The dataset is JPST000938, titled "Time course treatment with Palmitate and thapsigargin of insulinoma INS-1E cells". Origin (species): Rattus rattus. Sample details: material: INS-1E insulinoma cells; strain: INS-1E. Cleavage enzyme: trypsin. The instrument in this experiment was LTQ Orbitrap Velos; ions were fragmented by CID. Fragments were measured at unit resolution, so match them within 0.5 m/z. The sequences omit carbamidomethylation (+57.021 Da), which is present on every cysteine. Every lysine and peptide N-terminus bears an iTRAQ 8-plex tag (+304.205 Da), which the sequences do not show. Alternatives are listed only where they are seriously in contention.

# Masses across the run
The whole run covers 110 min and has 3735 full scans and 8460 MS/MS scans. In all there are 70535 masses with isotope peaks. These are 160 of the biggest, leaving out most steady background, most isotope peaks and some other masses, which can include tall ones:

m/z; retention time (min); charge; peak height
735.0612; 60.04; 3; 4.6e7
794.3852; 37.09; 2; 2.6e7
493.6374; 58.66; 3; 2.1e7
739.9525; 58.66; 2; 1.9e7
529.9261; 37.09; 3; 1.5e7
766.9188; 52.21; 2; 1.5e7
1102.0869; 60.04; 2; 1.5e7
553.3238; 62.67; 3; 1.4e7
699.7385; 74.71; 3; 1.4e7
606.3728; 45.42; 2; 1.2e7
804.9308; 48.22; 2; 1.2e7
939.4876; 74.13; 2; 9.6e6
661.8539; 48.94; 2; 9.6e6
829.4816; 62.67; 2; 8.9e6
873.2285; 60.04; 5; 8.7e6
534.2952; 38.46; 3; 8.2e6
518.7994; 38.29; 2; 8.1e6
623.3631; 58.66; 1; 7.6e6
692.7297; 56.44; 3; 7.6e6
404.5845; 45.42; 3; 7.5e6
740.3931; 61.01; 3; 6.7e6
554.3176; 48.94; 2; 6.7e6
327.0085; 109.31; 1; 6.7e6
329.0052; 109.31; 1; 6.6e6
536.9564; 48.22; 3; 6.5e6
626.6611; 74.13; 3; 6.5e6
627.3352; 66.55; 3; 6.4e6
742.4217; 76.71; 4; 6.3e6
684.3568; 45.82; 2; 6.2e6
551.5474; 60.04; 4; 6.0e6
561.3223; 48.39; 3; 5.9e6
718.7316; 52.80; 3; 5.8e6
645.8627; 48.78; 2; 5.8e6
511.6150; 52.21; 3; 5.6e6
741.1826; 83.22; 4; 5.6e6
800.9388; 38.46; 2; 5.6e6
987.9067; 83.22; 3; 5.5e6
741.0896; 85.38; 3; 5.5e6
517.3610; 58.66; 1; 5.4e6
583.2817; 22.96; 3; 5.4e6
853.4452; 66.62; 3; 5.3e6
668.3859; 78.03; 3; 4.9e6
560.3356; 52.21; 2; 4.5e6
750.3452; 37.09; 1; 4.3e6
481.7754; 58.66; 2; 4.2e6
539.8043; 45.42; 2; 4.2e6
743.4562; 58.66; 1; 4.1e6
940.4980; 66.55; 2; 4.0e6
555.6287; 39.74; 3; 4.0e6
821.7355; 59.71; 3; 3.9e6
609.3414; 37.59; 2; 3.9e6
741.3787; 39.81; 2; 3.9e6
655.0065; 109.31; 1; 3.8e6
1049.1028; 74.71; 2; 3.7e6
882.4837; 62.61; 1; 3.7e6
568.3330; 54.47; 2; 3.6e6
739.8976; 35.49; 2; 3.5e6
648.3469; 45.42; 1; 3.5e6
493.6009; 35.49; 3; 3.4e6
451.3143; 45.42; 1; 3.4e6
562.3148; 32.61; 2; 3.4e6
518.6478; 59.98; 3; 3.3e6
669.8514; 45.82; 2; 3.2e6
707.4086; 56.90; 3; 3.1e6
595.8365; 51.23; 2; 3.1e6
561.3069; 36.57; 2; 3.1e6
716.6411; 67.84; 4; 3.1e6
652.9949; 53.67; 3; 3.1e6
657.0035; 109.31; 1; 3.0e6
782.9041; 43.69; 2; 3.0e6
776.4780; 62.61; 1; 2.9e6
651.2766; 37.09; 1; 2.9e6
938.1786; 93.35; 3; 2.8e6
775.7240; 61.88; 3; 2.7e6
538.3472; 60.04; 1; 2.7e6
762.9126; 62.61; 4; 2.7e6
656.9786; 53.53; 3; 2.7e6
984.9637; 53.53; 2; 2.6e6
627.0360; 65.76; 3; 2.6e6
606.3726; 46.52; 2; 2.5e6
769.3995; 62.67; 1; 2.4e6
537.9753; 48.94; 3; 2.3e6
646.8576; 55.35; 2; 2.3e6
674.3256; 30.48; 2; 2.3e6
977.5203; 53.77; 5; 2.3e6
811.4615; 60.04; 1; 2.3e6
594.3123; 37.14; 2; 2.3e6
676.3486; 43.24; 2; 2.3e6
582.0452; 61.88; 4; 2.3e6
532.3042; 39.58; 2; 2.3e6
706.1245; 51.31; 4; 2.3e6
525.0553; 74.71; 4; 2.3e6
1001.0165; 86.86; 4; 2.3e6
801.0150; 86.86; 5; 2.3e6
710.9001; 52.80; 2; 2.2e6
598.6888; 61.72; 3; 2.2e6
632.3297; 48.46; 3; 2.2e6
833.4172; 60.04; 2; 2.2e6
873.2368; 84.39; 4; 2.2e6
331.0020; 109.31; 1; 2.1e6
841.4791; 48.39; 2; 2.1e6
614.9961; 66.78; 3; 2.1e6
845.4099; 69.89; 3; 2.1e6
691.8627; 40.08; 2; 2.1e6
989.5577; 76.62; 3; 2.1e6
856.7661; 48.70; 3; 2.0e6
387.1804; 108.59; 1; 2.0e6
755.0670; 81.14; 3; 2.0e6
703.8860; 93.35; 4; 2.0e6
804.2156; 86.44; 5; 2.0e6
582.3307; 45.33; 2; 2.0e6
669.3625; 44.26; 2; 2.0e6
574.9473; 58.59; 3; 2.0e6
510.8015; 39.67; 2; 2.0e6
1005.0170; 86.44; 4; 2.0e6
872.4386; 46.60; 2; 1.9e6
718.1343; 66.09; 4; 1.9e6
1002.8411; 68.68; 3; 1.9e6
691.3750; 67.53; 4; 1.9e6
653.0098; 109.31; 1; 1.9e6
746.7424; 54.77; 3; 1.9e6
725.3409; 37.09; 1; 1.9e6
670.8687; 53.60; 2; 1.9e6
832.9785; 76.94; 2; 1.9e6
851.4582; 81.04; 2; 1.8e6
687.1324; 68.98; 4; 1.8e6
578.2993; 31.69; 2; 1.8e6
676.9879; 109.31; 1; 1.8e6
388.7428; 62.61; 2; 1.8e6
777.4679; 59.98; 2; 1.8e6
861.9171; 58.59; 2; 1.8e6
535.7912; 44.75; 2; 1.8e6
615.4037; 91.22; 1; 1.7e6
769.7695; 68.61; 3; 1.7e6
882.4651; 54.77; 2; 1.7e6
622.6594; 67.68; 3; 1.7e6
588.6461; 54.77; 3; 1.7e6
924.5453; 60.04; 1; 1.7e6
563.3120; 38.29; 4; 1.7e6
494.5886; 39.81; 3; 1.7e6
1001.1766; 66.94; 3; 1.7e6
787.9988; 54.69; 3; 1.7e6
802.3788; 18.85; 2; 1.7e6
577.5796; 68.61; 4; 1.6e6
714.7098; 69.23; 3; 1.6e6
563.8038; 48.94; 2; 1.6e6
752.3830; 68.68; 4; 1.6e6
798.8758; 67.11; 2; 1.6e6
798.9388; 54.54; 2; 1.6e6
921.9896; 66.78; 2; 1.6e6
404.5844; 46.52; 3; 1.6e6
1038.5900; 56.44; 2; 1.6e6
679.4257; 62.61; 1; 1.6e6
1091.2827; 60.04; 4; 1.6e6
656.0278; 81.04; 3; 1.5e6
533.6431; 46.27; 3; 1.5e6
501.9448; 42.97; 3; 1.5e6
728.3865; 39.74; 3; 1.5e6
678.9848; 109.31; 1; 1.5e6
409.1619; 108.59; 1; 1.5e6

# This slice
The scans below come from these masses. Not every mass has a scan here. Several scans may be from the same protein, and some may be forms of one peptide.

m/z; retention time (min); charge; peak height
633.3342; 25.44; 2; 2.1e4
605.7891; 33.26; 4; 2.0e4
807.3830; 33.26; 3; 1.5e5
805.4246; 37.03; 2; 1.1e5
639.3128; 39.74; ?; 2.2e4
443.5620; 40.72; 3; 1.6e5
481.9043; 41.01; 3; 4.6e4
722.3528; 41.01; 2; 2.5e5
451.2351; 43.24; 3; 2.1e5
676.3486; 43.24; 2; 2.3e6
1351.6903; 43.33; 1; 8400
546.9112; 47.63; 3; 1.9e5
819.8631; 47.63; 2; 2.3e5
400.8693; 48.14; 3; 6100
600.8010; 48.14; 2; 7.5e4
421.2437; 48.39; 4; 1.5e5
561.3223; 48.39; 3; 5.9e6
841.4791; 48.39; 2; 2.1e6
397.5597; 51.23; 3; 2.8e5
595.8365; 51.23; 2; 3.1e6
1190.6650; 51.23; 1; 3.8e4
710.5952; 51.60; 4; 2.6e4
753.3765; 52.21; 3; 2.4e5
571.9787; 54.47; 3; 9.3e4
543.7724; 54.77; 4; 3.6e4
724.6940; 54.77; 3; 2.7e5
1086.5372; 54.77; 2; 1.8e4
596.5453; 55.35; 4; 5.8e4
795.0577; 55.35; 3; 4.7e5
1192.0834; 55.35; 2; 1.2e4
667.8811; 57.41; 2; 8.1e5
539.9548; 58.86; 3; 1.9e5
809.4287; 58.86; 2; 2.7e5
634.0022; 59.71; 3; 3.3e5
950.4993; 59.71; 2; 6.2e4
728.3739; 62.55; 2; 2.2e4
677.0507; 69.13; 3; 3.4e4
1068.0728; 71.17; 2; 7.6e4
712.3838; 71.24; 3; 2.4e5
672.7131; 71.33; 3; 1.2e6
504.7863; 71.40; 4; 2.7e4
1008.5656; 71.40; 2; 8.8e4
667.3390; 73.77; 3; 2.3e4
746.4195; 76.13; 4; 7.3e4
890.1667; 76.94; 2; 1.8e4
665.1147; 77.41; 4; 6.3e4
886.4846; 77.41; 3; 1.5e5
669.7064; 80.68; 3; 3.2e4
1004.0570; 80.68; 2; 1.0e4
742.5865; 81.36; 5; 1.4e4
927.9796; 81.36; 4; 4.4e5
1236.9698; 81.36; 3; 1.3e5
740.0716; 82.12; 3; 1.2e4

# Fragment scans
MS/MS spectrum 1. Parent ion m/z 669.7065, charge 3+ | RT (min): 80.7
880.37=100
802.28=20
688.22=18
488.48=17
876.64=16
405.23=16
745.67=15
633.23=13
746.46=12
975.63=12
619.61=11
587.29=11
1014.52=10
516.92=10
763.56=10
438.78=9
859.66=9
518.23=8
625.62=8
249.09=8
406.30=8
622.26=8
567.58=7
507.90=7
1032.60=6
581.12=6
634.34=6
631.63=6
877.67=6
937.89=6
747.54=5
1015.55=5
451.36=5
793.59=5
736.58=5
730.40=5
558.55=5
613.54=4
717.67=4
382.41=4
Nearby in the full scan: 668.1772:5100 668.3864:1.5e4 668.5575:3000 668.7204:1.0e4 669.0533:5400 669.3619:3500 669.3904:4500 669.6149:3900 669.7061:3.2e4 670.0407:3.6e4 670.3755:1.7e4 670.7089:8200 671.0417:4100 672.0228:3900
Peptide call: TPFLLVGTQIDLRDD (high, 99%)
From: Cell division control protein 42 homolog (Cdc42, Q8CFN2, Rattus norvegicus)
Ion assignments: 880.37 b13++; 802.28 b12++; 688.22 b10++; 488.48 y8++; 876.64 b5; 405.23 y3; 745.67 b11++; 633.23 y5; 975.63 b6 or y8; 1014.52 y9-H2O or b7-H2O; 516.92 y9++ or b7++; 763.56 b4; 438.78 b5++; 518.23 y4; 249.09 y2; 567.58 b8++; 634.34 y5 13C; 631.63 b9++; 877.67 b5 13C; 937.89 b14++; 736.58 b11-H2O++; 558.55 b8-H2O++

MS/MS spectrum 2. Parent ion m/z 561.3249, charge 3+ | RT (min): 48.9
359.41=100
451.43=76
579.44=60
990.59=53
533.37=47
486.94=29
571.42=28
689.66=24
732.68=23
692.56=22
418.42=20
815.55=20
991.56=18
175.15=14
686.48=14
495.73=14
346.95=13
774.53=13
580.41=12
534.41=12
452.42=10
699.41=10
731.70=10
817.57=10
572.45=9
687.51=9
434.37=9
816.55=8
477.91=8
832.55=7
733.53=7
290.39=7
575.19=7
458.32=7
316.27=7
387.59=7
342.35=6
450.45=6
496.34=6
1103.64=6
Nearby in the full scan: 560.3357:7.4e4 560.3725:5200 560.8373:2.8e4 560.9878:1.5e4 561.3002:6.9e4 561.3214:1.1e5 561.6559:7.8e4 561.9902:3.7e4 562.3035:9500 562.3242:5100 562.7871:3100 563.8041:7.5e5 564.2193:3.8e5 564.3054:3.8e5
Peptide call: LDPGSSELQK (high, 99%)
From: Fatty acid synthase (Fasn, P12785, Rattus norvegicus)
Ion assignments: 451.43 y1; 579.44 y2; 990.59 b7; 533.37 b2; 486.94 b7-H2O++; 692.56 y3; 418.42 b1; 991.56 b7 13C; 495.73 b7++; 346.95 y3++; 774.53 b5; 580.41 y2 13C; 534.41 b2 13C; 452.42 y1 13C; 434.37 y1-NH3; 290.39 y2++; 1103.64 b8

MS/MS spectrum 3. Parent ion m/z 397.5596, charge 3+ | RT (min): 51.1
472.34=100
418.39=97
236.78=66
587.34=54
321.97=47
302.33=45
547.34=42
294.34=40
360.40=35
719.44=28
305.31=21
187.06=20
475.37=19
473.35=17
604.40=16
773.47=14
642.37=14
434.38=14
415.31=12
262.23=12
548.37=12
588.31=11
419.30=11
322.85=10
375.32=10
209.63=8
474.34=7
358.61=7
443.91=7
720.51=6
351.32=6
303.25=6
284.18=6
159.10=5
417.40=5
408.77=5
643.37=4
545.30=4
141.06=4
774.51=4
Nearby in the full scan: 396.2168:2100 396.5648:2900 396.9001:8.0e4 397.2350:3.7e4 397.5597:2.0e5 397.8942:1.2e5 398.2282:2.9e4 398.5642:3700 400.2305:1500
Peptide call: LGEDPLSR (high, 99%)
From: Eukaryotic translation initiation factor 3 subunit A (Eif3a, Q1JU68, Rattus norvegicus)
Ion assignments: 472.34 y4; 418.39 b1; 236.78 y4++; 587.34 y5; 294.34 y5++; 360.40 b4++; 719.44 b4; 475.37 b2; 473.35 y4 13C; 604.40 b3; 773.47 y7; 262.23 y2; 588.31 y5 13C; 419.30 b1 13C; 375.32 y3; 358.61 y6++; 720.51 b4 13C; 351.32 b4-H2O++; 408.77 b5++; 774.51 y7 13C

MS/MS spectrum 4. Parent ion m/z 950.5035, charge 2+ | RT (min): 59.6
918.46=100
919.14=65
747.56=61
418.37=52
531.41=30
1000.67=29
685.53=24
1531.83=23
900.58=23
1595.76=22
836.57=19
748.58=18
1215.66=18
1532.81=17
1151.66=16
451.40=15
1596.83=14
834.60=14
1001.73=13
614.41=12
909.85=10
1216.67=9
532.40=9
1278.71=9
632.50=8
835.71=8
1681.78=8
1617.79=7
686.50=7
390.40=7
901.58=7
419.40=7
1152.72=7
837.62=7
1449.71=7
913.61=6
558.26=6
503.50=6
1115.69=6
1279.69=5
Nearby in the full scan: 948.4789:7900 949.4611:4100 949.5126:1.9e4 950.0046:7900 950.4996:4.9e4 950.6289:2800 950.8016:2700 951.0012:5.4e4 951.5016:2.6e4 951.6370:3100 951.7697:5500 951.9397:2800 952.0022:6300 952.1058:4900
Peptide call: GM[Oxidation]IYDSLDYAK (medium, 80%)
From: Small ribosomal subunit protein eS24 (Rps24, P62850, Rattus norvegicus), if the peptide is right
Ion assignments: 1000.67 y6; 685.53 y3; 900.58 b5; 1215.66 b8; 451.40 y1; 1001.73 y6 13C; 1216.67 b8 13C; 1278.71 y8; 686.50 y3 13C; 901.58 b5 13C; 1449.71 b10; 913.61 y5; 558.26 y7++; 1115.69 y7; 1279.69 y8 13C

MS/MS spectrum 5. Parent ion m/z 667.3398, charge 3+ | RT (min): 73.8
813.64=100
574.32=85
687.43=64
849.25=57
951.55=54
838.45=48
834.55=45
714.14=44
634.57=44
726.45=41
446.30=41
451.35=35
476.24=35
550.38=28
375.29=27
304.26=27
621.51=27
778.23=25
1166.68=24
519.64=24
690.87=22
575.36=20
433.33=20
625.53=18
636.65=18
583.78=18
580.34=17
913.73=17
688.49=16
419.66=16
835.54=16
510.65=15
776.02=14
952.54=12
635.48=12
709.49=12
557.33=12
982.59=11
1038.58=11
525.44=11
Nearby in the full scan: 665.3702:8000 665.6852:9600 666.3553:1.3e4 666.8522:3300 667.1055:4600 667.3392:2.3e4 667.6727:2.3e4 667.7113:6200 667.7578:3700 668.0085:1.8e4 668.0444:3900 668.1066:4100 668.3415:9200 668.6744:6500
Peptide call: QM[Oxidation]EQ[Deamidated]ISQFLQAAER (fairly high, 95%)
From: Transgelin-2 (Tagln2, Q5XFX0, Rattus norvegicus)
Ion assignments: 813.64 b11++; 574.32 y5; 687.43 y6; 849.25 b12++; 951.55 b5; 838.45 b4; 834.55 y7; 714.14 b9++; 446.30 y4; 375.29 y3; 304.26 y2; 778.23 b10++; 1166.68 b7; 575.36 y5 13C; 433.33 b1; 583.78 b7++; 580.34 b2; 913.73 b13++; 688.49 y6 13C; 835.54 y7 13C; 952.54 b5 13C; 709.49 b3; 557.33 y5-NH3; 1038.58 b6; 525.44 y9++

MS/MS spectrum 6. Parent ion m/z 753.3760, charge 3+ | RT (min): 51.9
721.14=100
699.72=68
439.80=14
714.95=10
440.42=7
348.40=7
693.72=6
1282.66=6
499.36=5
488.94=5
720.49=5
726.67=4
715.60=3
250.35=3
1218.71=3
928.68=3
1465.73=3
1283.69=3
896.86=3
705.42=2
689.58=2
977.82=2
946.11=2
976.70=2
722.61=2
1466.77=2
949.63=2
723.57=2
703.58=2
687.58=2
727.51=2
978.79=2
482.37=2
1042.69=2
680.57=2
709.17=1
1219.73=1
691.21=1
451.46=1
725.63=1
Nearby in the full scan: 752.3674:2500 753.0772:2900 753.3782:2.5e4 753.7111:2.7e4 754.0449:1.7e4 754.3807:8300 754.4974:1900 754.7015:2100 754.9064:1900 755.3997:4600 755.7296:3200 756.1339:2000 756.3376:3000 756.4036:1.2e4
Peptide call: SM[Oxidation]EVLSVTDGGS[Phospho]PVPARR (medium, 75%)
From: Serine/threonine-protein kinase BRSK2 (Brsk2, D3ZML2, Rattus norvegicus), if the peptide is right
Ion assignments: 721.14 parent-H3PO4+++; 439.80 y9-H3PO4++; 348.40 y6++; 1282.66 b9; 499.36 y4; 488.94 y9++; 250.35 y4++; 1465.73 b12-H3PO4; 1283.69 b9 13C; 976.70 y9; 1466.77 b12-H3PO4 13C

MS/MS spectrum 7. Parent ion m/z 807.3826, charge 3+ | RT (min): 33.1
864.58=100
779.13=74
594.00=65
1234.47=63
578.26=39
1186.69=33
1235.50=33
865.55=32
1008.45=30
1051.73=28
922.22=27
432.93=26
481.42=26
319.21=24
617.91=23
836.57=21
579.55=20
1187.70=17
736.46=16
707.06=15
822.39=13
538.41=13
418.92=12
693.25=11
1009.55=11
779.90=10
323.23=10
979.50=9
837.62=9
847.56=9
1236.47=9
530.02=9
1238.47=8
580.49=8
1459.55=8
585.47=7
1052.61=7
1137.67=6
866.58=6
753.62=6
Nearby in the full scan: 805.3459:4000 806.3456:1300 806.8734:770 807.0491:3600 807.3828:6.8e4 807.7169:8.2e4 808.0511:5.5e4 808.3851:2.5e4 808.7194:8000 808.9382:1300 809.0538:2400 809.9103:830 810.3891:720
Peptide call: RFQQPPQPEGEEDGSDGSR (high, 99%)
From: tRNA (cytosine(34)-C(5))-methyltransferase (Nsun2, D4A3S8, Rattus norvegicus)
Ion assignments: 864.58 b12++ or b4; 779.13 y15++; 594.00 b7++; 1234.47 y12; 578.26 y6; 1186.69 b7; 1235.50 y12 13C; 1008.45 y10; 1051.73 b16++; 922.22 b13++; 432.93 b4++; 481.42 b5++; 319.21 y3; 617.91 y12++; 836.57 a4; 1187.70 b7 13C; 736.46 b3; 707.06 b9++; 822.39 y8; 693.25 y7; 1009.55 y10 13C; 847.56 b4-NH3; 530.02 b6++; 1459.55 y14

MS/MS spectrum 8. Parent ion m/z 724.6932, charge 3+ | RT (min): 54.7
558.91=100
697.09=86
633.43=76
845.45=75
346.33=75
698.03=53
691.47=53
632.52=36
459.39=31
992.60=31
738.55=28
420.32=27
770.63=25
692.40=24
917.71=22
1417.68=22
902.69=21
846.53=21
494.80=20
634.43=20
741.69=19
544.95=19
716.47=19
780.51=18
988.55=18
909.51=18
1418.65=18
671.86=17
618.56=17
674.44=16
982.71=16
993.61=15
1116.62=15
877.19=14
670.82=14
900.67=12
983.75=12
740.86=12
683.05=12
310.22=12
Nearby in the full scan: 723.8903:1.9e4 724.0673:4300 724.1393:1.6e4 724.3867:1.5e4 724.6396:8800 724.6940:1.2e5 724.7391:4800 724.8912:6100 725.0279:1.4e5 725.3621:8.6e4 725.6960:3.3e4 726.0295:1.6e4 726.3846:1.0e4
Peptide call: DRDPEAQFEM[Oxidation]PYVVR (high, 99%)
From: Protein arginine N-methyltransferase 5 (Prmt5, A6KGU5, Rattus norvegicus)
Ion assignments: 558.91 b7++; 697.09 b9++; 633.43 y5; 346.33 b3++; 691.47 b3; 632.52 b8++; 459.39 b5++; 420.32 b1; 770.63 b10++; 692.40 b3 13C; 494.80 b6++; 634.43 y5 13C; 741.69 y12++; 780.51 y6; 988.55 b6; 909.51 y7; 674.44 b3-NH3; 1116.62 b7; 877.19 y14++; 900.67 b12++

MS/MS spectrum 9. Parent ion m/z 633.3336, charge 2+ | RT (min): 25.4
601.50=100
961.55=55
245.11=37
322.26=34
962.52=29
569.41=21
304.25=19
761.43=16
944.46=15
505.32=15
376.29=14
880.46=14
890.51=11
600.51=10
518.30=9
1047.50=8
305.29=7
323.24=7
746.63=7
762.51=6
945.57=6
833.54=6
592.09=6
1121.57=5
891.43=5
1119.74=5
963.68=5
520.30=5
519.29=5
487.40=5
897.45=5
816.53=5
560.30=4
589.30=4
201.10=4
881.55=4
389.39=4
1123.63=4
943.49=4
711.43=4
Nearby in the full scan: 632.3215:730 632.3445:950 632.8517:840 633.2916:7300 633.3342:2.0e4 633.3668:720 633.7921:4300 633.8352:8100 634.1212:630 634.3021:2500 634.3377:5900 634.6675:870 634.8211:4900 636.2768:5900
Peptide call: AELQSEER (high, 98%)
From: [histone H4]-lysine(20) N-methyltransferase (Kmt5a, A0A8I6ANW6, Rattus norvegicus)
Ion assignments: 304.25 y2; 761.43 y6; 944.46 b6-H2O; 505.32 b2; 376.29 b1; 890.51 y7; 600.51 b3-H2O; 746.63 b4; 762.51 y6 13C; 833.54 b5; 891.43 y7 13C; 520.30 y4; 487.40 b2-H2O; 816.53 b5-NH3

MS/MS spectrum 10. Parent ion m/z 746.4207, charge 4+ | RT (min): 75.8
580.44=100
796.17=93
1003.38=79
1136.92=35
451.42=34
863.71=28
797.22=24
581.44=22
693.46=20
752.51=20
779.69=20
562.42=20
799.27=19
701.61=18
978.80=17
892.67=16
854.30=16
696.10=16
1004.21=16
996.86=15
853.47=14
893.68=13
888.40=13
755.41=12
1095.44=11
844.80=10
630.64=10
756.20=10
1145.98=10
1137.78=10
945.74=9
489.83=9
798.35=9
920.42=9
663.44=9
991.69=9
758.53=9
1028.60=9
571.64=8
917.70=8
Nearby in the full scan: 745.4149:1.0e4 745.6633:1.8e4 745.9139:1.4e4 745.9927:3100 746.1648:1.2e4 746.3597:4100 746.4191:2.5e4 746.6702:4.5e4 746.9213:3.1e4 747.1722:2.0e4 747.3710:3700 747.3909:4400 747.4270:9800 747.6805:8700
Peptide call: TP[Oxidation]FLLVGTQIDLRDDPSTIEK (medium, 70%)
From: Cell division control protein 42 homolog (Cdc42, Q8CFN2, Rattus norvegicus), if the peptide is right
Ion assignments: 580.44 y2; 1003.38 b15++; 1136.92 b18-H2O++; 451.42 y1; 581.44 y2 13C; 693.46 y3; 779.69 b4; 562.42 y2-H2O; 978.80 y6; 892.67 b5; 696.10 b10++; 996.86 y15++; 853.47 y12++; 888.40 b13++; 1095.44 b17++; 1145.98 b18++; 945.74 b14++; 991.69 b6; 917.70 y13++

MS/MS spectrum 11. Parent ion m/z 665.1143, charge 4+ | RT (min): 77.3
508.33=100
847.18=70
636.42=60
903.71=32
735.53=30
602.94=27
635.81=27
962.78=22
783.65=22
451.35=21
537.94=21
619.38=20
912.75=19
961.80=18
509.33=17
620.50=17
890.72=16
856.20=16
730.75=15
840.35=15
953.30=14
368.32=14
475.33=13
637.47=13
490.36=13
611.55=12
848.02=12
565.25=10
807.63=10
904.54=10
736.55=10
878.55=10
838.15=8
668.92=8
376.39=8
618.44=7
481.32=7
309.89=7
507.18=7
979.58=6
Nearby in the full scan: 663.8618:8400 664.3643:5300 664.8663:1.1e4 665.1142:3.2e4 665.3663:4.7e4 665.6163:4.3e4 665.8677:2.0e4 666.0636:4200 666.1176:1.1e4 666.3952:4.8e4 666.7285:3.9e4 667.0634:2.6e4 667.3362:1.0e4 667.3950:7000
Peptide call: AVGW[Dioxidation]GATIM[Oxidation]VDAADLVVQGK (fairly high, 85%)
From: Huntingtin interacting protein 1 (Hip1, A0ABK0LGQ7, Rattus norvegicus)
Ion assignments: 508.33 y2; 847.18 b14-H2O++; 636.42 y3; 903.71 b15-H2O++; 735.53 y4; 602.94 y9++; 783.65 y12++; 451.35 y1; 619.38 y3-NH3; 912.75 b15++; 509.33 y2 13C; 890.72 y14++; 856.20 b14++; 368.32 y4++; 475.33 b2; 637.47 y3 13C; 490.36 y2-H2O or b7++; 736.55 y4 13C; 878.55 b6; 376.39 b1; 618.44 y3-H2O; 979.58 b7

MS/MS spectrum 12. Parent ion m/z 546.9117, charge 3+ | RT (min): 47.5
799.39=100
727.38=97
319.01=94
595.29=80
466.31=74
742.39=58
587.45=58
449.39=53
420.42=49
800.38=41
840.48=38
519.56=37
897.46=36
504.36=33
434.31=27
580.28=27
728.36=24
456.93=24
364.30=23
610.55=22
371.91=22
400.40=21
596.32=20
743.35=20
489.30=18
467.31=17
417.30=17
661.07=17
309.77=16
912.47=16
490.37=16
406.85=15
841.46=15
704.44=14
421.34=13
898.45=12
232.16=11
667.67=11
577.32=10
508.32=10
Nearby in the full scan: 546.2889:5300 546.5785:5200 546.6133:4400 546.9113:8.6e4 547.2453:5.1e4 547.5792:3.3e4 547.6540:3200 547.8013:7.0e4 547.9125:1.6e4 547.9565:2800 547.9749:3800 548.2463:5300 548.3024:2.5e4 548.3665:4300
Peptide call: DCM[Oxidation]LGM[Oxidation]EFSGR (high, 99%)
From: Fatty acid synthase (Fasn, P12785, Rattus norvegicus)
Ion assignments: 799.39 y7; 727.38 b3; 595.29 y5; 466.31 y4; 742.39 y6; 587.45 b7++; 449.39 b5++; 420.42 b1; 800.38 y7 13C; 840.48 b4; 897.46 b5; 580.28 b2; 728.36 b3 13C; 456.93 y8++; 610.55 y10++; 371.91 y6++; 400.40 y7++; 596.32 y5 13C; 743.35 y6 13C; 467.31 y4 13C; 661.07 b8++; 912.47 y8; 841.46 b4 13C; 704.44 b9++; 421.34 b1 13C; 898.45 b5 13C; 232.16 y2; 577.32 y5-H2O

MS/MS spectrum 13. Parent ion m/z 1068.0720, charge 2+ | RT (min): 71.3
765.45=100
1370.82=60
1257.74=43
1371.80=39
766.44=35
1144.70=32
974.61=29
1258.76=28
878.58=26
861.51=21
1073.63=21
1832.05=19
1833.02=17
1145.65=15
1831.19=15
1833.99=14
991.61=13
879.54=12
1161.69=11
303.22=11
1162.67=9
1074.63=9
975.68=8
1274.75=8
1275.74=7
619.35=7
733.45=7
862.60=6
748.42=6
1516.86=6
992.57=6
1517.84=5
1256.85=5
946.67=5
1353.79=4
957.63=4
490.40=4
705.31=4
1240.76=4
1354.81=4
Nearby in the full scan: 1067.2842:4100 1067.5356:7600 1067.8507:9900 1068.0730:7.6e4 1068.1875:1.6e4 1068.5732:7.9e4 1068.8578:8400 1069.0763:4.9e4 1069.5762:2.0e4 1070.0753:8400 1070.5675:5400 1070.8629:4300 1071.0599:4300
Peptide call: GQENQLVALIPYSDQR (high, 99%)
From: Transmembrane protein 106B (Tmem106b, Q6AYA5, Rattus norvegicus)
Ion assignments: 765.45 y6; 1370.82 b10; 1257.74 b9; 1371.80 b10 13C; 766.44 y6 13C; 1144.70 b8; 974.61 b6; 1258.76 b9 13C; 878.58 y7; 861.51 b5; 1073.63 b7; 1145.65 b8 13C; 991.61 y8; 879.54 y7 13C; 1161.69 y10; 303.22 y2; 1162.67 y10 13C; 1074.63 b7 13C; 975.68 b6 13C; 1274.75 y11; 1275.74 y11 13C; 619.35 b3; 733.45 b4; 862.60 b5 13C; 748.42 y6-NH3; 1516.86 y13; 992.57 y8 13C; 1517.84 y13 13C; 1256.85 y11-H2O; 946.67 a6; 1353.79 b10-NH3; 957.63 b6-NH3; 490.40 b2; 705.31 a4; 1240.76 b9-NH3; 1354.81 b10-NH3 13C

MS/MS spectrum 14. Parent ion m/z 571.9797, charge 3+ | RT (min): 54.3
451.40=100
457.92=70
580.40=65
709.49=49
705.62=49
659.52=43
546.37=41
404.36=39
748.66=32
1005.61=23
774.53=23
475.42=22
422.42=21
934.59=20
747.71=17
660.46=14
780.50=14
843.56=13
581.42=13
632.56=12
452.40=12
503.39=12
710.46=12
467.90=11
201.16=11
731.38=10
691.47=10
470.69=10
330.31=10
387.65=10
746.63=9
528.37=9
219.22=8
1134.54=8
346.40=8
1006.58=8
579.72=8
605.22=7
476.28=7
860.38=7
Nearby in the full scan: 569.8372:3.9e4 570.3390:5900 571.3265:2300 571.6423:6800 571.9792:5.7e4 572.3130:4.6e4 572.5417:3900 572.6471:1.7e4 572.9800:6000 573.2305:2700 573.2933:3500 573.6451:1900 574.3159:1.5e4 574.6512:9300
Peptide call: VAALDCAEEK (high, 99%)
From: Sulfhydryl oxidase (Qsox2, D3ZP13, Rattus norvegicus)
Ion assignments: 451.40 y1; 580.40 y2; 709.49 y3; 659.52 b4; 546.37 b3; 404.36 b1; 1005.61 b7; 774.53 b5; 475.42 b2; 934.59 b6; 660.46 b4 13C; 780.50 y4; 581.42 y2 13C; 632.56 b9++; 452.40 y1 13C; 503.39 b7++; 710.46 y3 13C; 467.90 b6++; 691.47 y3-H2O; 470.69 y5++; 330.31 b4++; 387.65 b5++; 528.37 y6++ or b3-H2O; 1134.54 b8; 1006.58 b7 13C; 476.28 b2 13C

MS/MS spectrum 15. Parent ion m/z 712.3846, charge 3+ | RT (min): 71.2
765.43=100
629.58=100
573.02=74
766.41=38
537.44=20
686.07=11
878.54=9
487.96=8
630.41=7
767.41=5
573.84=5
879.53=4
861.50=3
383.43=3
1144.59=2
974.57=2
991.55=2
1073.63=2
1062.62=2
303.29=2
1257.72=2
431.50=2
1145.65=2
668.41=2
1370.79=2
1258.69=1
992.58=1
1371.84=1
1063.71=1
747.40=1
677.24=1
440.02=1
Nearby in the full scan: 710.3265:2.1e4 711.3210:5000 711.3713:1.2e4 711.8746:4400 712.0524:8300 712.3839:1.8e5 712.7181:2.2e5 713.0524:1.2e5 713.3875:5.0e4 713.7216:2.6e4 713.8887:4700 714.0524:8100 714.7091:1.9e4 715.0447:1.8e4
The same neutral mass as scan 13, at another charge and at about the same time. Recurring here: scan 13's b6, b7, b8, b9, b10, y6, y7 and y8.
Peptide call: GQENQLVALIPYSDQR (high, 99%)
From: Transmembrane protein 106B (Tmem106b, Q6AYA5, Rattus norvegicus)
Ion assignments: 765.43 y6; 629.58 b9++; 573.02 b8++; 766.41 y6 13C; 537.44 b7++; 686.07 b10++; 878.54 y7; 879.53 y7 13C; 383.43 y6++; 1144.59 b8; 974.57 b6; 991.55 y8; 1073.63 b7; 1062.62 y9; 1257.72 b9; 1145.65 b8 13C; 1370.79 b10; 1258.69 b9 13C; 992.58 y8 13C; 1371.84 b10 13C; 1063.71 y9 13C

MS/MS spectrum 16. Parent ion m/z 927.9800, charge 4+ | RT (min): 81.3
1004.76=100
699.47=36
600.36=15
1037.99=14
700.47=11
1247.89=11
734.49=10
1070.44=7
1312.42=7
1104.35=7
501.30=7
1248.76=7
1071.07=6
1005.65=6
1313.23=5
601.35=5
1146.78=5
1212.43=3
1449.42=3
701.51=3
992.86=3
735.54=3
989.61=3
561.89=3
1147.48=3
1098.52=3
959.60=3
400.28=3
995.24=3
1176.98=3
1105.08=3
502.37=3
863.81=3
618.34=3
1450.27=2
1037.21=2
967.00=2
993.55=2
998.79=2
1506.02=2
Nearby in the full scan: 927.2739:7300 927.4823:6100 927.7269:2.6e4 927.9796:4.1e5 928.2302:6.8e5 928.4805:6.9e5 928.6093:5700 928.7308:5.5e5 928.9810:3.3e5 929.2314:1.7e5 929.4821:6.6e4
Peptide call: TTQVPQYILDDFIQNDRAAECNIVVTQPR (fairly high, 90%)
From: ATP-dependent RNA helicase A (Dhx9, A0A8I6ABZ7, Rattus norvegicus)
Ion assignments: 699.47 y6; 600.36 y5; 700.47 y6 13C; 1247.89 b19++; 734.49 b4; 1312.42 b20++; 501.30 y4; 601.35 y5 13C; 1212.43 b18++; 1449.42 b22++; 735.54 b4 13C; 1098.52 b16++; 959.60 b6; 400.28 y3; 1176.98 b17++; 502.37 y4 13C; 1506.02 b23++

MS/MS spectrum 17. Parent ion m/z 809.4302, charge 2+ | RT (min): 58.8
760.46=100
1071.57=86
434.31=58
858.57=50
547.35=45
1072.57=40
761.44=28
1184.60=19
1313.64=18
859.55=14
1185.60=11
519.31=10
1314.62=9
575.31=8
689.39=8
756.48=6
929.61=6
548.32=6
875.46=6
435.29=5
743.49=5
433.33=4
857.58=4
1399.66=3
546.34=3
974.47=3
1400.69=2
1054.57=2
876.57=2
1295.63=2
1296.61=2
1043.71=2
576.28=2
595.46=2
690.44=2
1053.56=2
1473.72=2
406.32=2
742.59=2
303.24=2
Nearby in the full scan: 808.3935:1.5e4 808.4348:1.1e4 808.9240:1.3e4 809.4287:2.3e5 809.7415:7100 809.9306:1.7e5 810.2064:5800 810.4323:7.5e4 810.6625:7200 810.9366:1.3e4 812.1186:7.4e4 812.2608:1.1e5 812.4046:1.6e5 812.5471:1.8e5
Peptide call: EIPVDAPW[Dioxidation]QAR (medium, 65%)
From: Amine oxidase [flavin-containing] A (Maoa, P21396, Rattus norvegicus), if the peptide is right
Ion assignments: 760.46 y6; 1071.57 y9; 434.31 b1; 858.57 b5; 547.35 b2; 1072.57 y9 13C; 761.44 y6 13C; 1184.60 y10; 859.55 b5 13C; 1185.60 y10 13C; 519.31 a2; 575.31 y4-NH3; 689.39 y5; 929.61 b6; 548.32 b2 13C; 875.46 y7; 435.29 b1 13C; 743.49 b4; 857.58 y7-H2O; 974.47 y8; 1054.57 y9-NH3; 876.57 y7 13C; 576.28 y4-NH3 13C; 690.44 y5 13C; 1053.56 y9-H2O; 406.32 a1

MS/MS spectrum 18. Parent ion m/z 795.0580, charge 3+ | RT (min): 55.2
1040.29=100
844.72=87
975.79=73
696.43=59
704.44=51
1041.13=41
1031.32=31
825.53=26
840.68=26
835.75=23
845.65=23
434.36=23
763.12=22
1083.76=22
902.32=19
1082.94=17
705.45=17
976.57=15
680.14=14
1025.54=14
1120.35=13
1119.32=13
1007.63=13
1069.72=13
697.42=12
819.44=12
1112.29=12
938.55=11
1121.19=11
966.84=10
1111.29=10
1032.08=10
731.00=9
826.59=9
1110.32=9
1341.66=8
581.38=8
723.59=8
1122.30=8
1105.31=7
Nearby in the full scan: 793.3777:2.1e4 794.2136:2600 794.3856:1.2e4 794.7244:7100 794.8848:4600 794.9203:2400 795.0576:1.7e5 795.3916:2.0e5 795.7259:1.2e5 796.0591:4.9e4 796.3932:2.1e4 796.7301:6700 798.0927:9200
Peptide call: EFDELSPSAQRDACLNAR (high, 99%)
From: Sarcoplasmic/endoplasmic reticulum calcium ATPase 2 (Atp2a2, P11507, Rattus norvegicus)
Ion assignments: 844.72 y15++; 975.79 y17++; 696.43 b3; 704.44 y6; 825.53 b4; 840.68 b12++; 434.36 b1; 902.32 y16++; 705.45 y6 13C; 680.14 y12++; 1025.54 b6; 1007.63 b6-H2O; 1069.72 b16++; 697.42 b3 13C; 819.44 y7; 938.55 b5; 826.59 b4 13C; 1341.66 y12-NH3; 581.38 b2; 723.59 y13++; 1105.31 b17++

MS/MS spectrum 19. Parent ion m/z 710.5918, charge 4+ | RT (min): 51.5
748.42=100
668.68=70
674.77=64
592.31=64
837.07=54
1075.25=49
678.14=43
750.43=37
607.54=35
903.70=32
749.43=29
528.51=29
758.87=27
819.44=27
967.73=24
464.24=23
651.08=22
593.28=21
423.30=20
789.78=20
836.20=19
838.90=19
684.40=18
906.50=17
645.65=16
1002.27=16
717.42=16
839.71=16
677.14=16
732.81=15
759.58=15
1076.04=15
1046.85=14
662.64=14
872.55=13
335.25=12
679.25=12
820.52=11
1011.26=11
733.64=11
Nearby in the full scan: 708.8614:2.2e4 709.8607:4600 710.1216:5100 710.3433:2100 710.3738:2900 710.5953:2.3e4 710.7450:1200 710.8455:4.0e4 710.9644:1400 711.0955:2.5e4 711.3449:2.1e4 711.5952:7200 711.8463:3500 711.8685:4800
Peptide call: VRDGLPLSASTDCEQSAGVQECR (high, 99%)
From: Vesicle-trafficking protein SEC22a (Sec22a, Q642F4, Rattus norvegicus)
Ion assignments: 748.42 y6; 592.31 y4; 1075.25 b18++; 607.54 b9++; 903.70 b14++; 749.43 y6 13C; 528.51 b7++; 758.87 b12++; 819.44 y7; 967.73 b15++; 464.24 y3; 651.08 b10++; 593.28 y4 13C; 423.30 b5++; 838.90 b13++; 906.50 y8; 1002.27 b16-H2O++; 1046.85 b17++; 662.64 y11++; 335.25 y2; 820.52 y7 13C; 1011.26 b16++

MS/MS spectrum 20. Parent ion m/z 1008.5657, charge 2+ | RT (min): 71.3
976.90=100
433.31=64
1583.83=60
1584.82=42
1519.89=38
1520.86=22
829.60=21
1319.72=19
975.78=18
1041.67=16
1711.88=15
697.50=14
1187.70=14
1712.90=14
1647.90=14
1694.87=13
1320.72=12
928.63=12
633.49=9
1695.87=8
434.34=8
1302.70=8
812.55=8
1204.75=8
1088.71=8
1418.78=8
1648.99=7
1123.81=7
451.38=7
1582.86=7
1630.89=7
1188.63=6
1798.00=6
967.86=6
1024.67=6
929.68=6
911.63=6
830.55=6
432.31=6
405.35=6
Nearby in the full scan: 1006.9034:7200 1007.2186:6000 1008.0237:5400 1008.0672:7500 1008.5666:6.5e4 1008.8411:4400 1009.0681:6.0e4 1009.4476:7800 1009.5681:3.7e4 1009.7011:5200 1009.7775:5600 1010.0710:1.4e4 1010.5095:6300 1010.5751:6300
Peptide call: QPALDVLYDVM[Oxidation]K (high, 99%)
From: Eukaryotic translation initiation factor 3 subunit A (Eif3a, Q1JU68, Rattus norvegicus)
Ion assignments: 433.31 b1; 1583.83 y11; 1584.82 y11 13C; 829.60 b5; 1319.72 b9; 1041.67 b7; 697.50 y3 or b4-NH3; 1187.70 y7; 1320.72 b9 13C; 928.63 b6; 1204.75 b8; 1088.71 y6; 1418.78 b10; 451.38 y1; 1188.63 y7 13C; 1024.67 b7-NH3; 929.68 b6 13C; 911.63 b6-NH3; 830.55 b5 13C; 405.35 a1

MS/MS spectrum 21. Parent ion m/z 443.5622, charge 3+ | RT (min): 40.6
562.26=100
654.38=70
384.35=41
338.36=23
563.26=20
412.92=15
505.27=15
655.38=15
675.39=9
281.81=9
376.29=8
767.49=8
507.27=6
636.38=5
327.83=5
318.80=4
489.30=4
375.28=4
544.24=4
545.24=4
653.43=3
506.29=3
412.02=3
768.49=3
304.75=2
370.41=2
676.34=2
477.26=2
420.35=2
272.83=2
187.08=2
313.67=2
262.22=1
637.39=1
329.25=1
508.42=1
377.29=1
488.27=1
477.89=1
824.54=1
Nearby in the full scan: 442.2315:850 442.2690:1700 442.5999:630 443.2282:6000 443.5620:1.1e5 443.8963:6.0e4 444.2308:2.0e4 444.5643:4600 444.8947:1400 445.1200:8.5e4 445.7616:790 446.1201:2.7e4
Peptide call: DSFIGENSR (high, 99%)
From: Kinesin-like protein KIF2C (Kif2c, Q62909, Rattus norvegicus) (or a close relative)
Ion assignments: 562.26 y5; 654.38 b3; 384.35 b4++; 338.36 y6++; 563.26 y5 13C; 412.92 b5++; 505.27 y4; 655.38 b3 13C; 675.39 y6; 281.81 y5++; 376.29 y3; 767.49 b4; 507.27 b2; 636.38 b3-H2O; 489.30 b2-H2O; 375.28 b4-H2O++; 544.24 y5-H2O; 506.29 y4 13C; 412.02 y7++; 768.49 b4 13C; 676.34 y6 13C; 477.26 b6++; 262.22 y2; 637.39 b3-H2O 13C; 508.42 b2 13C; 377.29 y3 13C; 824.54 b5

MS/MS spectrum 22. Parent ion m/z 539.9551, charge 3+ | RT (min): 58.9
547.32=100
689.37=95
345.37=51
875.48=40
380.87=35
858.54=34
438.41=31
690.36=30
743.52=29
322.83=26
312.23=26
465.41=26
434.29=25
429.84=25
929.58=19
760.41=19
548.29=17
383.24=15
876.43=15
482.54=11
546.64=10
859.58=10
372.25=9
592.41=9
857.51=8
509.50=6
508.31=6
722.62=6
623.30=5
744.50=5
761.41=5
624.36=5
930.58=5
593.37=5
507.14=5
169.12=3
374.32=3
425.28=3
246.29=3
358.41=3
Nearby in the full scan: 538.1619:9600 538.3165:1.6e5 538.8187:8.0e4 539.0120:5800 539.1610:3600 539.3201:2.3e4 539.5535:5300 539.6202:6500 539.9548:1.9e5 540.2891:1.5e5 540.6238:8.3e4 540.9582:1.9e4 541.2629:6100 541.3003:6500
Peptide call: EIPVDAPW[Dioxidation]QAR (fairly high, 90%)
From: Amine oxidase [flavin-containing] A (Maoa, P21396, Rattus norvegicus)
Ion assignments: 547.32 b2; 689.37 y5; 345.37 y5++; 875.48 y7; 380.87 y6++; 858.54 b5; 438.41 y7++; 690.36 y5 13C; 743.52 b4; 322.83 b3++; 465.41 b6++; 434.29 b1; 429.84 b5++; 929.58 b6; 760.41 y6; 548.29 b2 13C; 876.43 y7 13C; 859.58 b5 13C; 592.41 y4; 722.62 b10++; 744.50 b4 13C; 761.41 y6 13C; 930.58 b6 13C; 374.32 y3; 246.29 y2

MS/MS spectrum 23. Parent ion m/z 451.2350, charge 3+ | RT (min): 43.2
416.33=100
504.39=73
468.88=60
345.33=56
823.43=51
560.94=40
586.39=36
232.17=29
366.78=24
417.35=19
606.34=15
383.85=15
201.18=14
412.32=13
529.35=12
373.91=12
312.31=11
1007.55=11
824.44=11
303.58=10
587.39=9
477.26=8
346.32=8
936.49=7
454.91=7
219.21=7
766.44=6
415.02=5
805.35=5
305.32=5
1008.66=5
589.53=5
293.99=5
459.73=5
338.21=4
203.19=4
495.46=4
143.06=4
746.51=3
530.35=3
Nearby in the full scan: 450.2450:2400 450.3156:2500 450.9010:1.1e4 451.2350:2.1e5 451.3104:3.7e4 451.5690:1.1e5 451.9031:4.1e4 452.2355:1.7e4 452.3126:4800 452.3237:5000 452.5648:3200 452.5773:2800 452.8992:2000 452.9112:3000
Peptide call: GDECGLALGR (high, 99%)
From: Delta-1-pyrroline-5-carboxylate synthase (Aldh18a1, A0A8I6AAN3, Rattus norvegicus)
Ion assignments: 416.33 y4; 504.39 b7++; 468.88 b6++; 345.33 y3; 823.43 b5; 560.94 b8++; 586.39 y6; 232.17 y2; 417.35 y4 13C; 606.34 b3; 383.85 b4++; 412.32 b5++; 529.35 y5; 373.91 y7++; 1007.55 b7; 824.44 b5 13C; 587.39 y6 13C; 477.26 b2; 936.49 b6; 766.44 b4; 805.35 b5-H2O; 1008.66 b7 13C; 589.53 b9++; 293.99 y6++; 459.73 b6-H2O++; 495.46 b7-H2O++; 746.51 y7; 530.35 y5 13C

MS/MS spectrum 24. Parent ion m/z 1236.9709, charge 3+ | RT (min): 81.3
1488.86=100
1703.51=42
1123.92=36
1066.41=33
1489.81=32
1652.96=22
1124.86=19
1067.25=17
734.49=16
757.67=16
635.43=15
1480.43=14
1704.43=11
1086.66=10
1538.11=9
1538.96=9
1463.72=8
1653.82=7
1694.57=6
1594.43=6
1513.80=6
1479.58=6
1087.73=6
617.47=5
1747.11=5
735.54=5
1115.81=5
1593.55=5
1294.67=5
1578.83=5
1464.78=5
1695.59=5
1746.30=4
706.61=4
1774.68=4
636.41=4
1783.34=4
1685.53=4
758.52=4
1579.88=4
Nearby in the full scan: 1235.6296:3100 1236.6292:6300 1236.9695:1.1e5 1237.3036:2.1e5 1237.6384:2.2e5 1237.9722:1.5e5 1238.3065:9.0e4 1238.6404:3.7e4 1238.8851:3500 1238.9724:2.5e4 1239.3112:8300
Peptide call: TTQVPQYILDDFIQNDRAAECNIVVTQPR (low, 60%)
From: ATP-dependent RNA helicase A (Dhx9, A0A8I6ABZ7, Rattus norvegicus), if the peptide is right
Ion assignments: 1123.92 y19++; 1066.41 y18++; 734.49 b4; 757.67 y13++; 635.43 b3; 1086.66 y9; 1538.11 y26++; 1463.72 b10; 1513.80 y13; 1087.73 y9 13C; 617.47 b3-H2O; 735.54 b4 13C; 1578.83 b11; 1464.78 b10 13C; 636.41 b3 13C; 1579.88 b11 13C

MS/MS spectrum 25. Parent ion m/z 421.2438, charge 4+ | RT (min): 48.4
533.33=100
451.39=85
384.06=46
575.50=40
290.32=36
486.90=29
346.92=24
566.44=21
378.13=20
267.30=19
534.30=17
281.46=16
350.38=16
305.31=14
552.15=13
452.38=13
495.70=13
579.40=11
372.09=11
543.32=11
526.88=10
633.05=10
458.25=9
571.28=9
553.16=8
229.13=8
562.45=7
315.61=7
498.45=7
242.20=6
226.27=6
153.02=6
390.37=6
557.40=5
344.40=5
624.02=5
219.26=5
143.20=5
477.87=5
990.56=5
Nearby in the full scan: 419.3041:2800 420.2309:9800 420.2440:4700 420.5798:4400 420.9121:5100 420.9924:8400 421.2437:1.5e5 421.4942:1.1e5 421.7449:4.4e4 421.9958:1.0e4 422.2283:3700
Same neutral mass as scan 2, at another charge and at about the same time. Shared peaks include scan 2's b2, b7, b7++, y1, y2, y2++ and y3++.
Peptide call: LDPGSSELQK (high, 99%)
From: Fatty acid synthase (Fasn, P12785, Rattus norvegicus)
Ion assignments: 533.33 b2; 451.39 y1; 575.50 y8++; 290.32 y2++; 486.90 b7-H2O++; 346.92 y3++; 566.44 y8-H2O++; 267.30 b2++; 534.30 b2 13C; 552.15 b8++; 452.38 y1 13C; 495.70 b7++; 579.40 y2; 543.32 b8-H2O++; 526.88 y7++; 633.05 y9++; 562.45 y2-NH3; 498.45 y6++; 226.27 y1++; 390.37 a1; 344.40 b4++; 624.02 y9-H2O++; 990.56 b7

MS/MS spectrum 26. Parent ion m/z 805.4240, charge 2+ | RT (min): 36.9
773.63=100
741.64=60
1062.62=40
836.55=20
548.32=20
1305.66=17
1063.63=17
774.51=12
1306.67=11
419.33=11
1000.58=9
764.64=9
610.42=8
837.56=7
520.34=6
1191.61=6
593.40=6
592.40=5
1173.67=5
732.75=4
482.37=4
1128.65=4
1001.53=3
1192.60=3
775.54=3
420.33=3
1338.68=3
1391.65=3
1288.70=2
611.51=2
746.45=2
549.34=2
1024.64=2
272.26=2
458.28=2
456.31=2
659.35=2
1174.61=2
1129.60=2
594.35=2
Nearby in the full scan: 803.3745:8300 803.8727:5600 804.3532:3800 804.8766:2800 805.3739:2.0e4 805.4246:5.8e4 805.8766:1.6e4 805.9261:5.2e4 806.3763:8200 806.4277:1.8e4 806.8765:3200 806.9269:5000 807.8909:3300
Peptide call: NEPEPEQPIPR (high, 99%)
From: Serine/threonine-protein kinase BRSK2 (Brsk2, D3ZML2, Rattus norvegicus)
Ion assignments: 1062.62 y9; 836.55 y7; 548.32 b2; 1063.63 y9 13C; 419.33 b1; 1000.58 b6; 610.42 y5; 837.56 y7 13C; 520.34 a2; 1191.61 y10; 593.40 y5-NH3; 592.40 y5-H2O; 1173.67 y10-H2O; 482.37 y4; 1128.65 b7; 1001.53 b6 13C; 1192.60 y10 13C; 420.33 b1 13C; 1338.68 b9; 611.51 y5 13C; 746.45 a4; 549.34 b2 13C; 272.26 y2; 1129.60 b7 13C; 594.35 y5-NH3 13C

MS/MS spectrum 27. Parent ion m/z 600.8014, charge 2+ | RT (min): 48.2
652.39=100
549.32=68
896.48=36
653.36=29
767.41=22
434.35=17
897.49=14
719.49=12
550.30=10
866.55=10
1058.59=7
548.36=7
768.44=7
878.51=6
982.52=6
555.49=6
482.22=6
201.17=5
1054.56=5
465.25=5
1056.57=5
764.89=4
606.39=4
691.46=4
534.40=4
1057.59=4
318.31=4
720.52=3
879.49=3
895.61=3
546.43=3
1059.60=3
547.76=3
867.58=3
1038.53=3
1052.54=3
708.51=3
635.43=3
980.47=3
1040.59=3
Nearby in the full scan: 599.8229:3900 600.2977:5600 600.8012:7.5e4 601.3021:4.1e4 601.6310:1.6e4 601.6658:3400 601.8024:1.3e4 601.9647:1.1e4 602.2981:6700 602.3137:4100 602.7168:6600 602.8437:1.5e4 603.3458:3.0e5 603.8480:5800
Peptide call: EDGLFCR (fairly high, 95%)
From: Insulin gene enhancer protein ISL-1 (Isl1, P61374, Rattus norvegicus)
Ion assignments: 652.39 y5; 549.32 b2; 653.36 y5 13C; 767.41 y6; 434.35 b1; 719.49 b4; 550.30 b2 13C; 866.55 b5; 768.44 y6 13C; 482.22 y3; 465.25 y3-NH3; 606.39 b3; 691.46 a4; 720.52 b4 13C; 867.58 b5 13C; 635.43 y5-NH3

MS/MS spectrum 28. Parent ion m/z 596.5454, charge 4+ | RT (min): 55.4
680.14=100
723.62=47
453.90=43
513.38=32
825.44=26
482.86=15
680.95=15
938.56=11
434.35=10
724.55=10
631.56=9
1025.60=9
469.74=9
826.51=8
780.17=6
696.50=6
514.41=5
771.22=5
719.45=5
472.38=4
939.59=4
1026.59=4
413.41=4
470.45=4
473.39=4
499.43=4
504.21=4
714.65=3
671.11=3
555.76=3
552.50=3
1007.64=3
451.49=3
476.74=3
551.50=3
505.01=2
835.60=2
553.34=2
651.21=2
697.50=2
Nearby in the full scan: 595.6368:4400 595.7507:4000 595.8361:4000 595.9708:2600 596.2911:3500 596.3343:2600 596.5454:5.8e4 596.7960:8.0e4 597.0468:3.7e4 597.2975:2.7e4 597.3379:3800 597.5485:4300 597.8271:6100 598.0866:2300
Same neutral mass as scan 18, in a different charge state and at about the same time. Recurring here: scan 18's b1, b3, b4, b5, b6, y12++ and y13++.
Peptide call: EFDELSPSAQRDACLNAR (fairly high, 90%)
From: Sarcoplasmic/endoplasmic reticulum calcium ATPase 2 (Atp2a2, P11507, Rattus norvegicus)
Ion assignments: 680.14 y12++; 723.62 y13++; 453.90 y12+++; 513.38 b6++; 825.44 b4; 482.86 y13+++; 938.56 b5; 434.35 b1; 631.56 y11++; 1025.60 b6; 469.74 b5++; 826.51 b4 13C; 780.17 y14++; 696.50 b3; 939.59 b5 13C; 1026.59 b6 13C; 552.50 y9++; 1007.64 b6-H2O; 697.50 b3 13C

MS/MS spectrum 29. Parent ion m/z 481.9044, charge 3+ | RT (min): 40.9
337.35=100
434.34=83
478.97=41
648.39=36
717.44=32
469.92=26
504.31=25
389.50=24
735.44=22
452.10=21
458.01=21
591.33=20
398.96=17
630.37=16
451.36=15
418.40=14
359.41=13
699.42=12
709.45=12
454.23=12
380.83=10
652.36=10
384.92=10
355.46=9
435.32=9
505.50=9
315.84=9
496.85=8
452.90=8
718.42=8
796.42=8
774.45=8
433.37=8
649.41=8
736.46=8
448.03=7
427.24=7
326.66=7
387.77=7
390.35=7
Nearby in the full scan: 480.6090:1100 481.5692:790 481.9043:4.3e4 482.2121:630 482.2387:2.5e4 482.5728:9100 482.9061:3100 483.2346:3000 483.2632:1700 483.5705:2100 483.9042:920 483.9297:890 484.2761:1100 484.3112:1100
Peptide call: EW[Dioxidation]GSGSDTLR (fairly high, 90%)
From: Sarcoplasmic/endoplasmic reticulum calcium ATPase 2 (Atp2a2, P11507, Rattus norvegicus)
Ion assignments: 434.34 b1; 648.39 y6; 504.31 y4; 735.44 y7; 591.33 y5; 418.40 b5-H2O++; 709.45 b3; 652.36 b2; 435.32 b1 13C; 505.50 y4 13C; 796.42 b4; 774.45 y8-H2O; 649.41 y6 13C; 736.46 y7 13C; 427.24 b5++; 387.77 y8-H2O++

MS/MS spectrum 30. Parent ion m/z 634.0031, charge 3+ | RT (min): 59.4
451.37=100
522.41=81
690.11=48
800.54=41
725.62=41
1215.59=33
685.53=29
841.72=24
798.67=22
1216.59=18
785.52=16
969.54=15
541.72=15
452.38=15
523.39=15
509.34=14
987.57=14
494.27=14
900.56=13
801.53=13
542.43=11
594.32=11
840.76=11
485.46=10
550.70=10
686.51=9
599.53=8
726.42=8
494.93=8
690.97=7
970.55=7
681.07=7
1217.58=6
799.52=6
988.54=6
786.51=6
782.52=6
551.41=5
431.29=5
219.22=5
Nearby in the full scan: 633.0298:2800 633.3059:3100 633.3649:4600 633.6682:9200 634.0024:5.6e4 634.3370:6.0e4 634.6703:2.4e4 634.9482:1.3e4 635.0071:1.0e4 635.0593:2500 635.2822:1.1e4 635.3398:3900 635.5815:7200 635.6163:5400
Peptide call: GM[Oxidation]IYDSLDYAK (high, 99%)
From: Small ribosomal subunit protein eS24 (Rps24, P62850, Rattus norvegicus)
Ion assignments: 451.37 y1; 522.41 y2; 690.11 b9++; 800.54 y4; 725.62 b10++; 1215.59 b8; 685.53 y3; 1216.59 b8 13C; 785.52 b4; 969.54 b6-H2O; 452.38 y1 13C; 523.39 y2 13C; 509.34 b2; 987.57 b6; 494.27 b6++; 900.56 b5; 801.53 y4 13C; 485.46 b6-H2O++; 550.70 b7++; 686.51 y3 13C; 599.53 b8-H2O++; 970.55 b6-H2O 13C; 681.07 b9-H2O++; 988.54 b6 13C; 786.51 b4 13C; 782.52 y4-H2O

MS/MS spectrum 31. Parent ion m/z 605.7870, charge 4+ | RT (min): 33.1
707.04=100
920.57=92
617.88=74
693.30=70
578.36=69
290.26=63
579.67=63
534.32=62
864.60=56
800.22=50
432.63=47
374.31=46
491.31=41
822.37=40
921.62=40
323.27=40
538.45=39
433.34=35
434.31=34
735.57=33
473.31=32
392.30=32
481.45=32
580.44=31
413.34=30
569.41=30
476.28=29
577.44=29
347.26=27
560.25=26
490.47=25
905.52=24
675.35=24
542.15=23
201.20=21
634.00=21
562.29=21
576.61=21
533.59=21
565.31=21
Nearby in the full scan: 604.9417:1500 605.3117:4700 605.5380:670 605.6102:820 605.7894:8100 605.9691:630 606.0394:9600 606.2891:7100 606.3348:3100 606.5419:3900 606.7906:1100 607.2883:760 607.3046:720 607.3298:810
Same neutral mass as scan 7, at another charge and at about the same time. Shared peaks include scan 7's b5++, b9++, y6, y7, y8 and y12++.
Peptide call: RFQQPPQPEGEEDGSDGSR (high, 99%)
From: tRNA (cytosine(34)-C(5))-methyltransferase (Nsun2, D4A3S8, Rattus norvegicus)
Ion assignments: 707.04 b9++; 617.88 y12++; 693.30 y7; 578.36 y6; 864.60 b4 or b12++; 800.22 b11++; 822.37 y8; 434.31 y4; 735.57 b10++; 481.45 b5++; 569.41 y11++; 476.28 y9++; 347.26 y7++; 560.25 y11-H2O++ or y6-H2O; 675.35 y7-H2O

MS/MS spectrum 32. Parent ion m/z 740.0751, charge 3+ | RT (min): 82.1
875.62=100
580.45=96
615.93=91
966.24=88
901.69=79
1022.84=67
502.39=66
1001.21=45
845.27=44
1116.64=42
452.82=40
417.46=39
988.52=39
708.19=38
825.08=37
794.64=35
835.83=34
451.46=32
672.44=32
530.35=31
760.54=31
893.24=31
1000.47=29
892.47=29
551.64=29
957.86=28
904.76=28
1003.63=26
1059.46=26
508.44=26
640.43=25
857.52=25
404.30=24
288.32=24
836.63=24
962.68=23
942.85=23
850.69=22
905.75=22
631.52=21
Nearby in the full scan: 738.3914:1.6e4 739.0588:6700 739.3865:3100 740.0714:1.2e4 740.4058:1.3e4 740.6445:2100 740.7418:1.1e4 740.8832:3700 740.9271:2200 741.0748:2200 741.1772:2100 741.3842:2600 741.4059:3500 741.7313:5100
Peptide call: HDALYVVGALDETLELR (fairly high, 90%)
From: Disco-interacting protein 2 homolog B (Dip2b, A0ABK0M0J6, Rattus norvegicus)
Ion assignments: 875.62 y7; 580.45 b8++; 615.93 b9++; 966.24 b15++; 901.69 b14++; 1022.84 b16++; 502.39 b6++; 845.27 b13++; 1116.64 y10; 452.82 b5++; 417.46 y3; 988.52 y8; 794.64 b12++; 672.44 b10++; 530.35 y4 or y9++; 760.54 y6; 892.47 b14-H2O++; 904.76 b5; 1003.63 b6; 1059.46 y9; 857.52 y7-H2O; 288.32 y2; 631.52 y5

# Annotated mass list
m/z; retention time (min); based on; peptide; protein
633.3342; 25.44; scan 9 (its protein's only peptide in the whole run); AELQSEER; Kmt5a (rests on one peptide)
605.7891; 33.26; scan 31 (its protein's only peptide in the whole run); RFQQPPQPEGEEDGSDGSR; Nsun2 (rests on one peptide)
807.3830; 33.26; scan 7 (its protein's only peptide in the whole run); RFQQPPQPEGEEDGSDGSR; Nsun2 (rests on one peptide)
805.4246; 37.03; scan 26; NEPEPEQPIPR; Brsk2
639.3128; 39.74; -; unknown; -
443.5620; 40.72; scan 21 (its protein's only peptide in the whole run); DSFIGENSR; Kif2c (or a close relative) (rests on one peptide)
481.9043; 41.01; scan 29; EW[Dioxidation]GSGSDTLR; Atp2a2
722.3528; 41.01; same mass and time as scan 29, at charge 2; EW[Dioxidation]GSGSDTLR; Atp2a2
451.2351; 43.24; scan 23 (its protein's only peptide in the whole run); GDECGLALGR; Aldh18a1 (rests on one peptide)
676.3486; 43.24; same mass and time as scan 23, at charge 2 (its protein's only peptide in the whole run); GDECGLALGR; Aldh18a1 (rests on one peptide)
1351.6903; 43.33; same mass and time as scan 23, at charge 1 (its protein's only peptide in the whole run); GDECGLALGR; Aldh18a1 (rests on one peptide)
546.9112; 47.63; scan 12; DCM[Oxidation]LGM[Oxidation]EFSGR; Fasn
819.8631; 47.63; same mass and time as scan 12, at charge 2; DCM[Oxidation]LGM[Oxidation]EFSGR; Fasn
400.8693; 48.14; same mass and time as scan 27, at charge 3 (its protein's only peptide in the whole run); EDGLFCR; Isl1 (rests on one peptide)
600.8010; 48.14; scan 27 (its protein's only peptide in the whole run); EDGLFCR; Isl1 (rests on one peptide)
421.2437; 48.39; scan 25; LDPGSSELQK; Fasn
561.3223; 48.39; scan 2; LDPGSSELQK; Fasn
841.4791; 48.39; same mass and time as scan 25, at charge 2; LDPGSSELQK; Fasn
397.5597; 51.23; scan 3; LGEDPLSR; Eif3a
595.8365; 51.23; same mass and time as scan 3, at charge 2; LGEDPLSR; Eif3a
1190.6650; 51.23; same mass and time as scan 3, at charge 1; LGEDPLSR; Eif3a
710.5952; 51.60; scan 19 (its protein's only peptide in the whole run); VRDGLPLSASTDCEQSAGVQECR; Sec22a (rests on one peptide)
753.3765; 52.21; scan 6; SM[Oxidation]EVLSVTDGGS[Phospho]PVPARR (uncertain); Brsk2, if the peptide is right
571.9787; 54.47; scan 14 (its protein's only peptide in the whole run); VAALDCAEEK; Qsox2 (rests on one peptide)
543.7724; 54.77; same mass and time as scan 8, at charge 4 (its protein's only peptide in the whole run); DRDPEAQFEM[Oxidation]PYVVR; Prmt5 (rests on one peptide)
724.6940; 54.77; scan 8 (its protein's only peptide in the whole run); DRDPEAQFEM[Oxidation]PYVVR; Prmt5 (rests on one peptide)
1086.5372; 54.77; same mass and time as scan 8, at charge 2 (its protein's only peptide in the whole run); DRDPEAQFEM[Oxidation]PYVVR; Prmt5 (rests on one peptide)
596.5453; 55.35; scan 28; EFDELSPSAQRDACLNAR; Atp2a2
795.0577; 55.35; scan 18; EFDELSPSAQRDACLNAR; Atp2a2
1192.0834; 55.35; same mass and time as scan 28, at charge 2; EFDELSPSAQRDACLNAR; Atp2a2
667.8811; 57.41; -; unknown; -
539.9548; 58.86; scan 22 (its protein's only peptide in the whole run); EIPVDAPW[Dioxidation]QAR; Maoa (rests on one peptide)
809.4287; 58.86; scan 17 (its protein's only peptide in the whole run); EIPVDAPW[Dioxidation]QAR (uncertain); Maoa, if the peptide is right (rests on one peptide)
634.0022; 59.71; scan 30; GM[Oxidation]IYDSLDYAK; Rps24
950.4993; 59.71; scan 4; GM[Oxidation]IYDSLDYAK (uncertain); Rps24, if the peptide is right
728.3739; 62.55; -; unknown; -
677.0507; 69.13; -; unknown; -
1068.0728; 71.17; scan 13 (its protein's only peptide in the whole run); GQENQLVALIPYSDQR; Tmem106b (rests on one peptide)
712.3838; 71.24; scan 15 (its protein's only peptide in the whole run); GQENQLVALIPYSDQR; Tmem106b (rests on one peptide)
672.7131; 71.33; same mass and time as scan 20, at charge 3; QPALDVLYDVM[Oxidation]K; Eif3a
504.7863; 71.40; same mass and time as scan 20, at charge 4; QPALDVLYDVM[Oxidation]K; Eif3a
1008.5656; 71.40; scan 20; QPALDVLYDVM[Oxidation]K; Eif3a
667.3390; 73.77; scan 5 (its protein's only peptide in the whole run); QM[Oxidation]EQ[Deamidated]ISQFLQAAER; Tagln2 (rests on one peptide)
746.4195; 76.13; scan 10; TP[Oxidation]FLLVGTQIDLRDDPSTIEK (uncertain); Cdc42, if the peptide is right
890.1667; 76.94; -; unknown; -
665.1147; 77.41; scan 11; AVGW[Dioxidation]GATIM[Oxidation]VDAADLVVQGK; Hip1
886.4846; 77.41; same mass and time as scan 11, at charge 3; AVGW[Dioxidation]GATIM[Oxidation]VDAADLVVQGK; Hip1
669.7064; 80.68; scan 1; TPFLLVGTQIDLRDD; Cdc42
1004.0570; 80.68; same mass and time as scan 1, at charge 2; TPFLLVGTQIDLRDD; Cdc42
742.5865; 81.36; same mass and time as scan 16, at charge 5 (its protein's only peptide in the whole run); TTQVPQYILDDFIQNDRAAECNIVVTQPR; Dhx9 (rests on one peptide)
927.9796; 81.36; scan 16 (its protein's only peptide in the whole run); TTQVPQYILDDFIQNDRAAECNIVVTQPR; Dhx9 (rests on one peptide)
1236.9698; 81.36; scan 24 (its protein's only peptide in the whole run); TTQVPQYILDDFIQNDRAAECNIVVTQPR (uncertain); Dhx9, if the peptide is right (rests on one peptide)
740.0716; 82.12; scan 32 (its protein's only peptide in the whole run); HDALYVVGALDETLELR; Dip2b (rests on one peptide)

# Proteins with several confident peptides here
- Scans 2, 12 and 25: 2 peptides of Fatty acid synthase (Fasn, P12785, Rattus norvegicus). These scans cover residues 1479-1488 and 1590-1600 of its 2505 residues.
- Scans 3 and 20: 2 peptides of Eukaryotic translation initiation factor 3 subunit A (Eif3a, Q1JU68, Rattus norvegicus). These scans cover residues 25-36 and 878-885 of its 1354 residues.
- Scans 18, 28 and 29: 2 peptides of Sarcoplasmic/endoplasmic reticulum calcium ATPase 2 (Atp2a2, P11507, Rattus norvegicus). These scans cover residues 550-559 and 656-673 of its 1043 residues.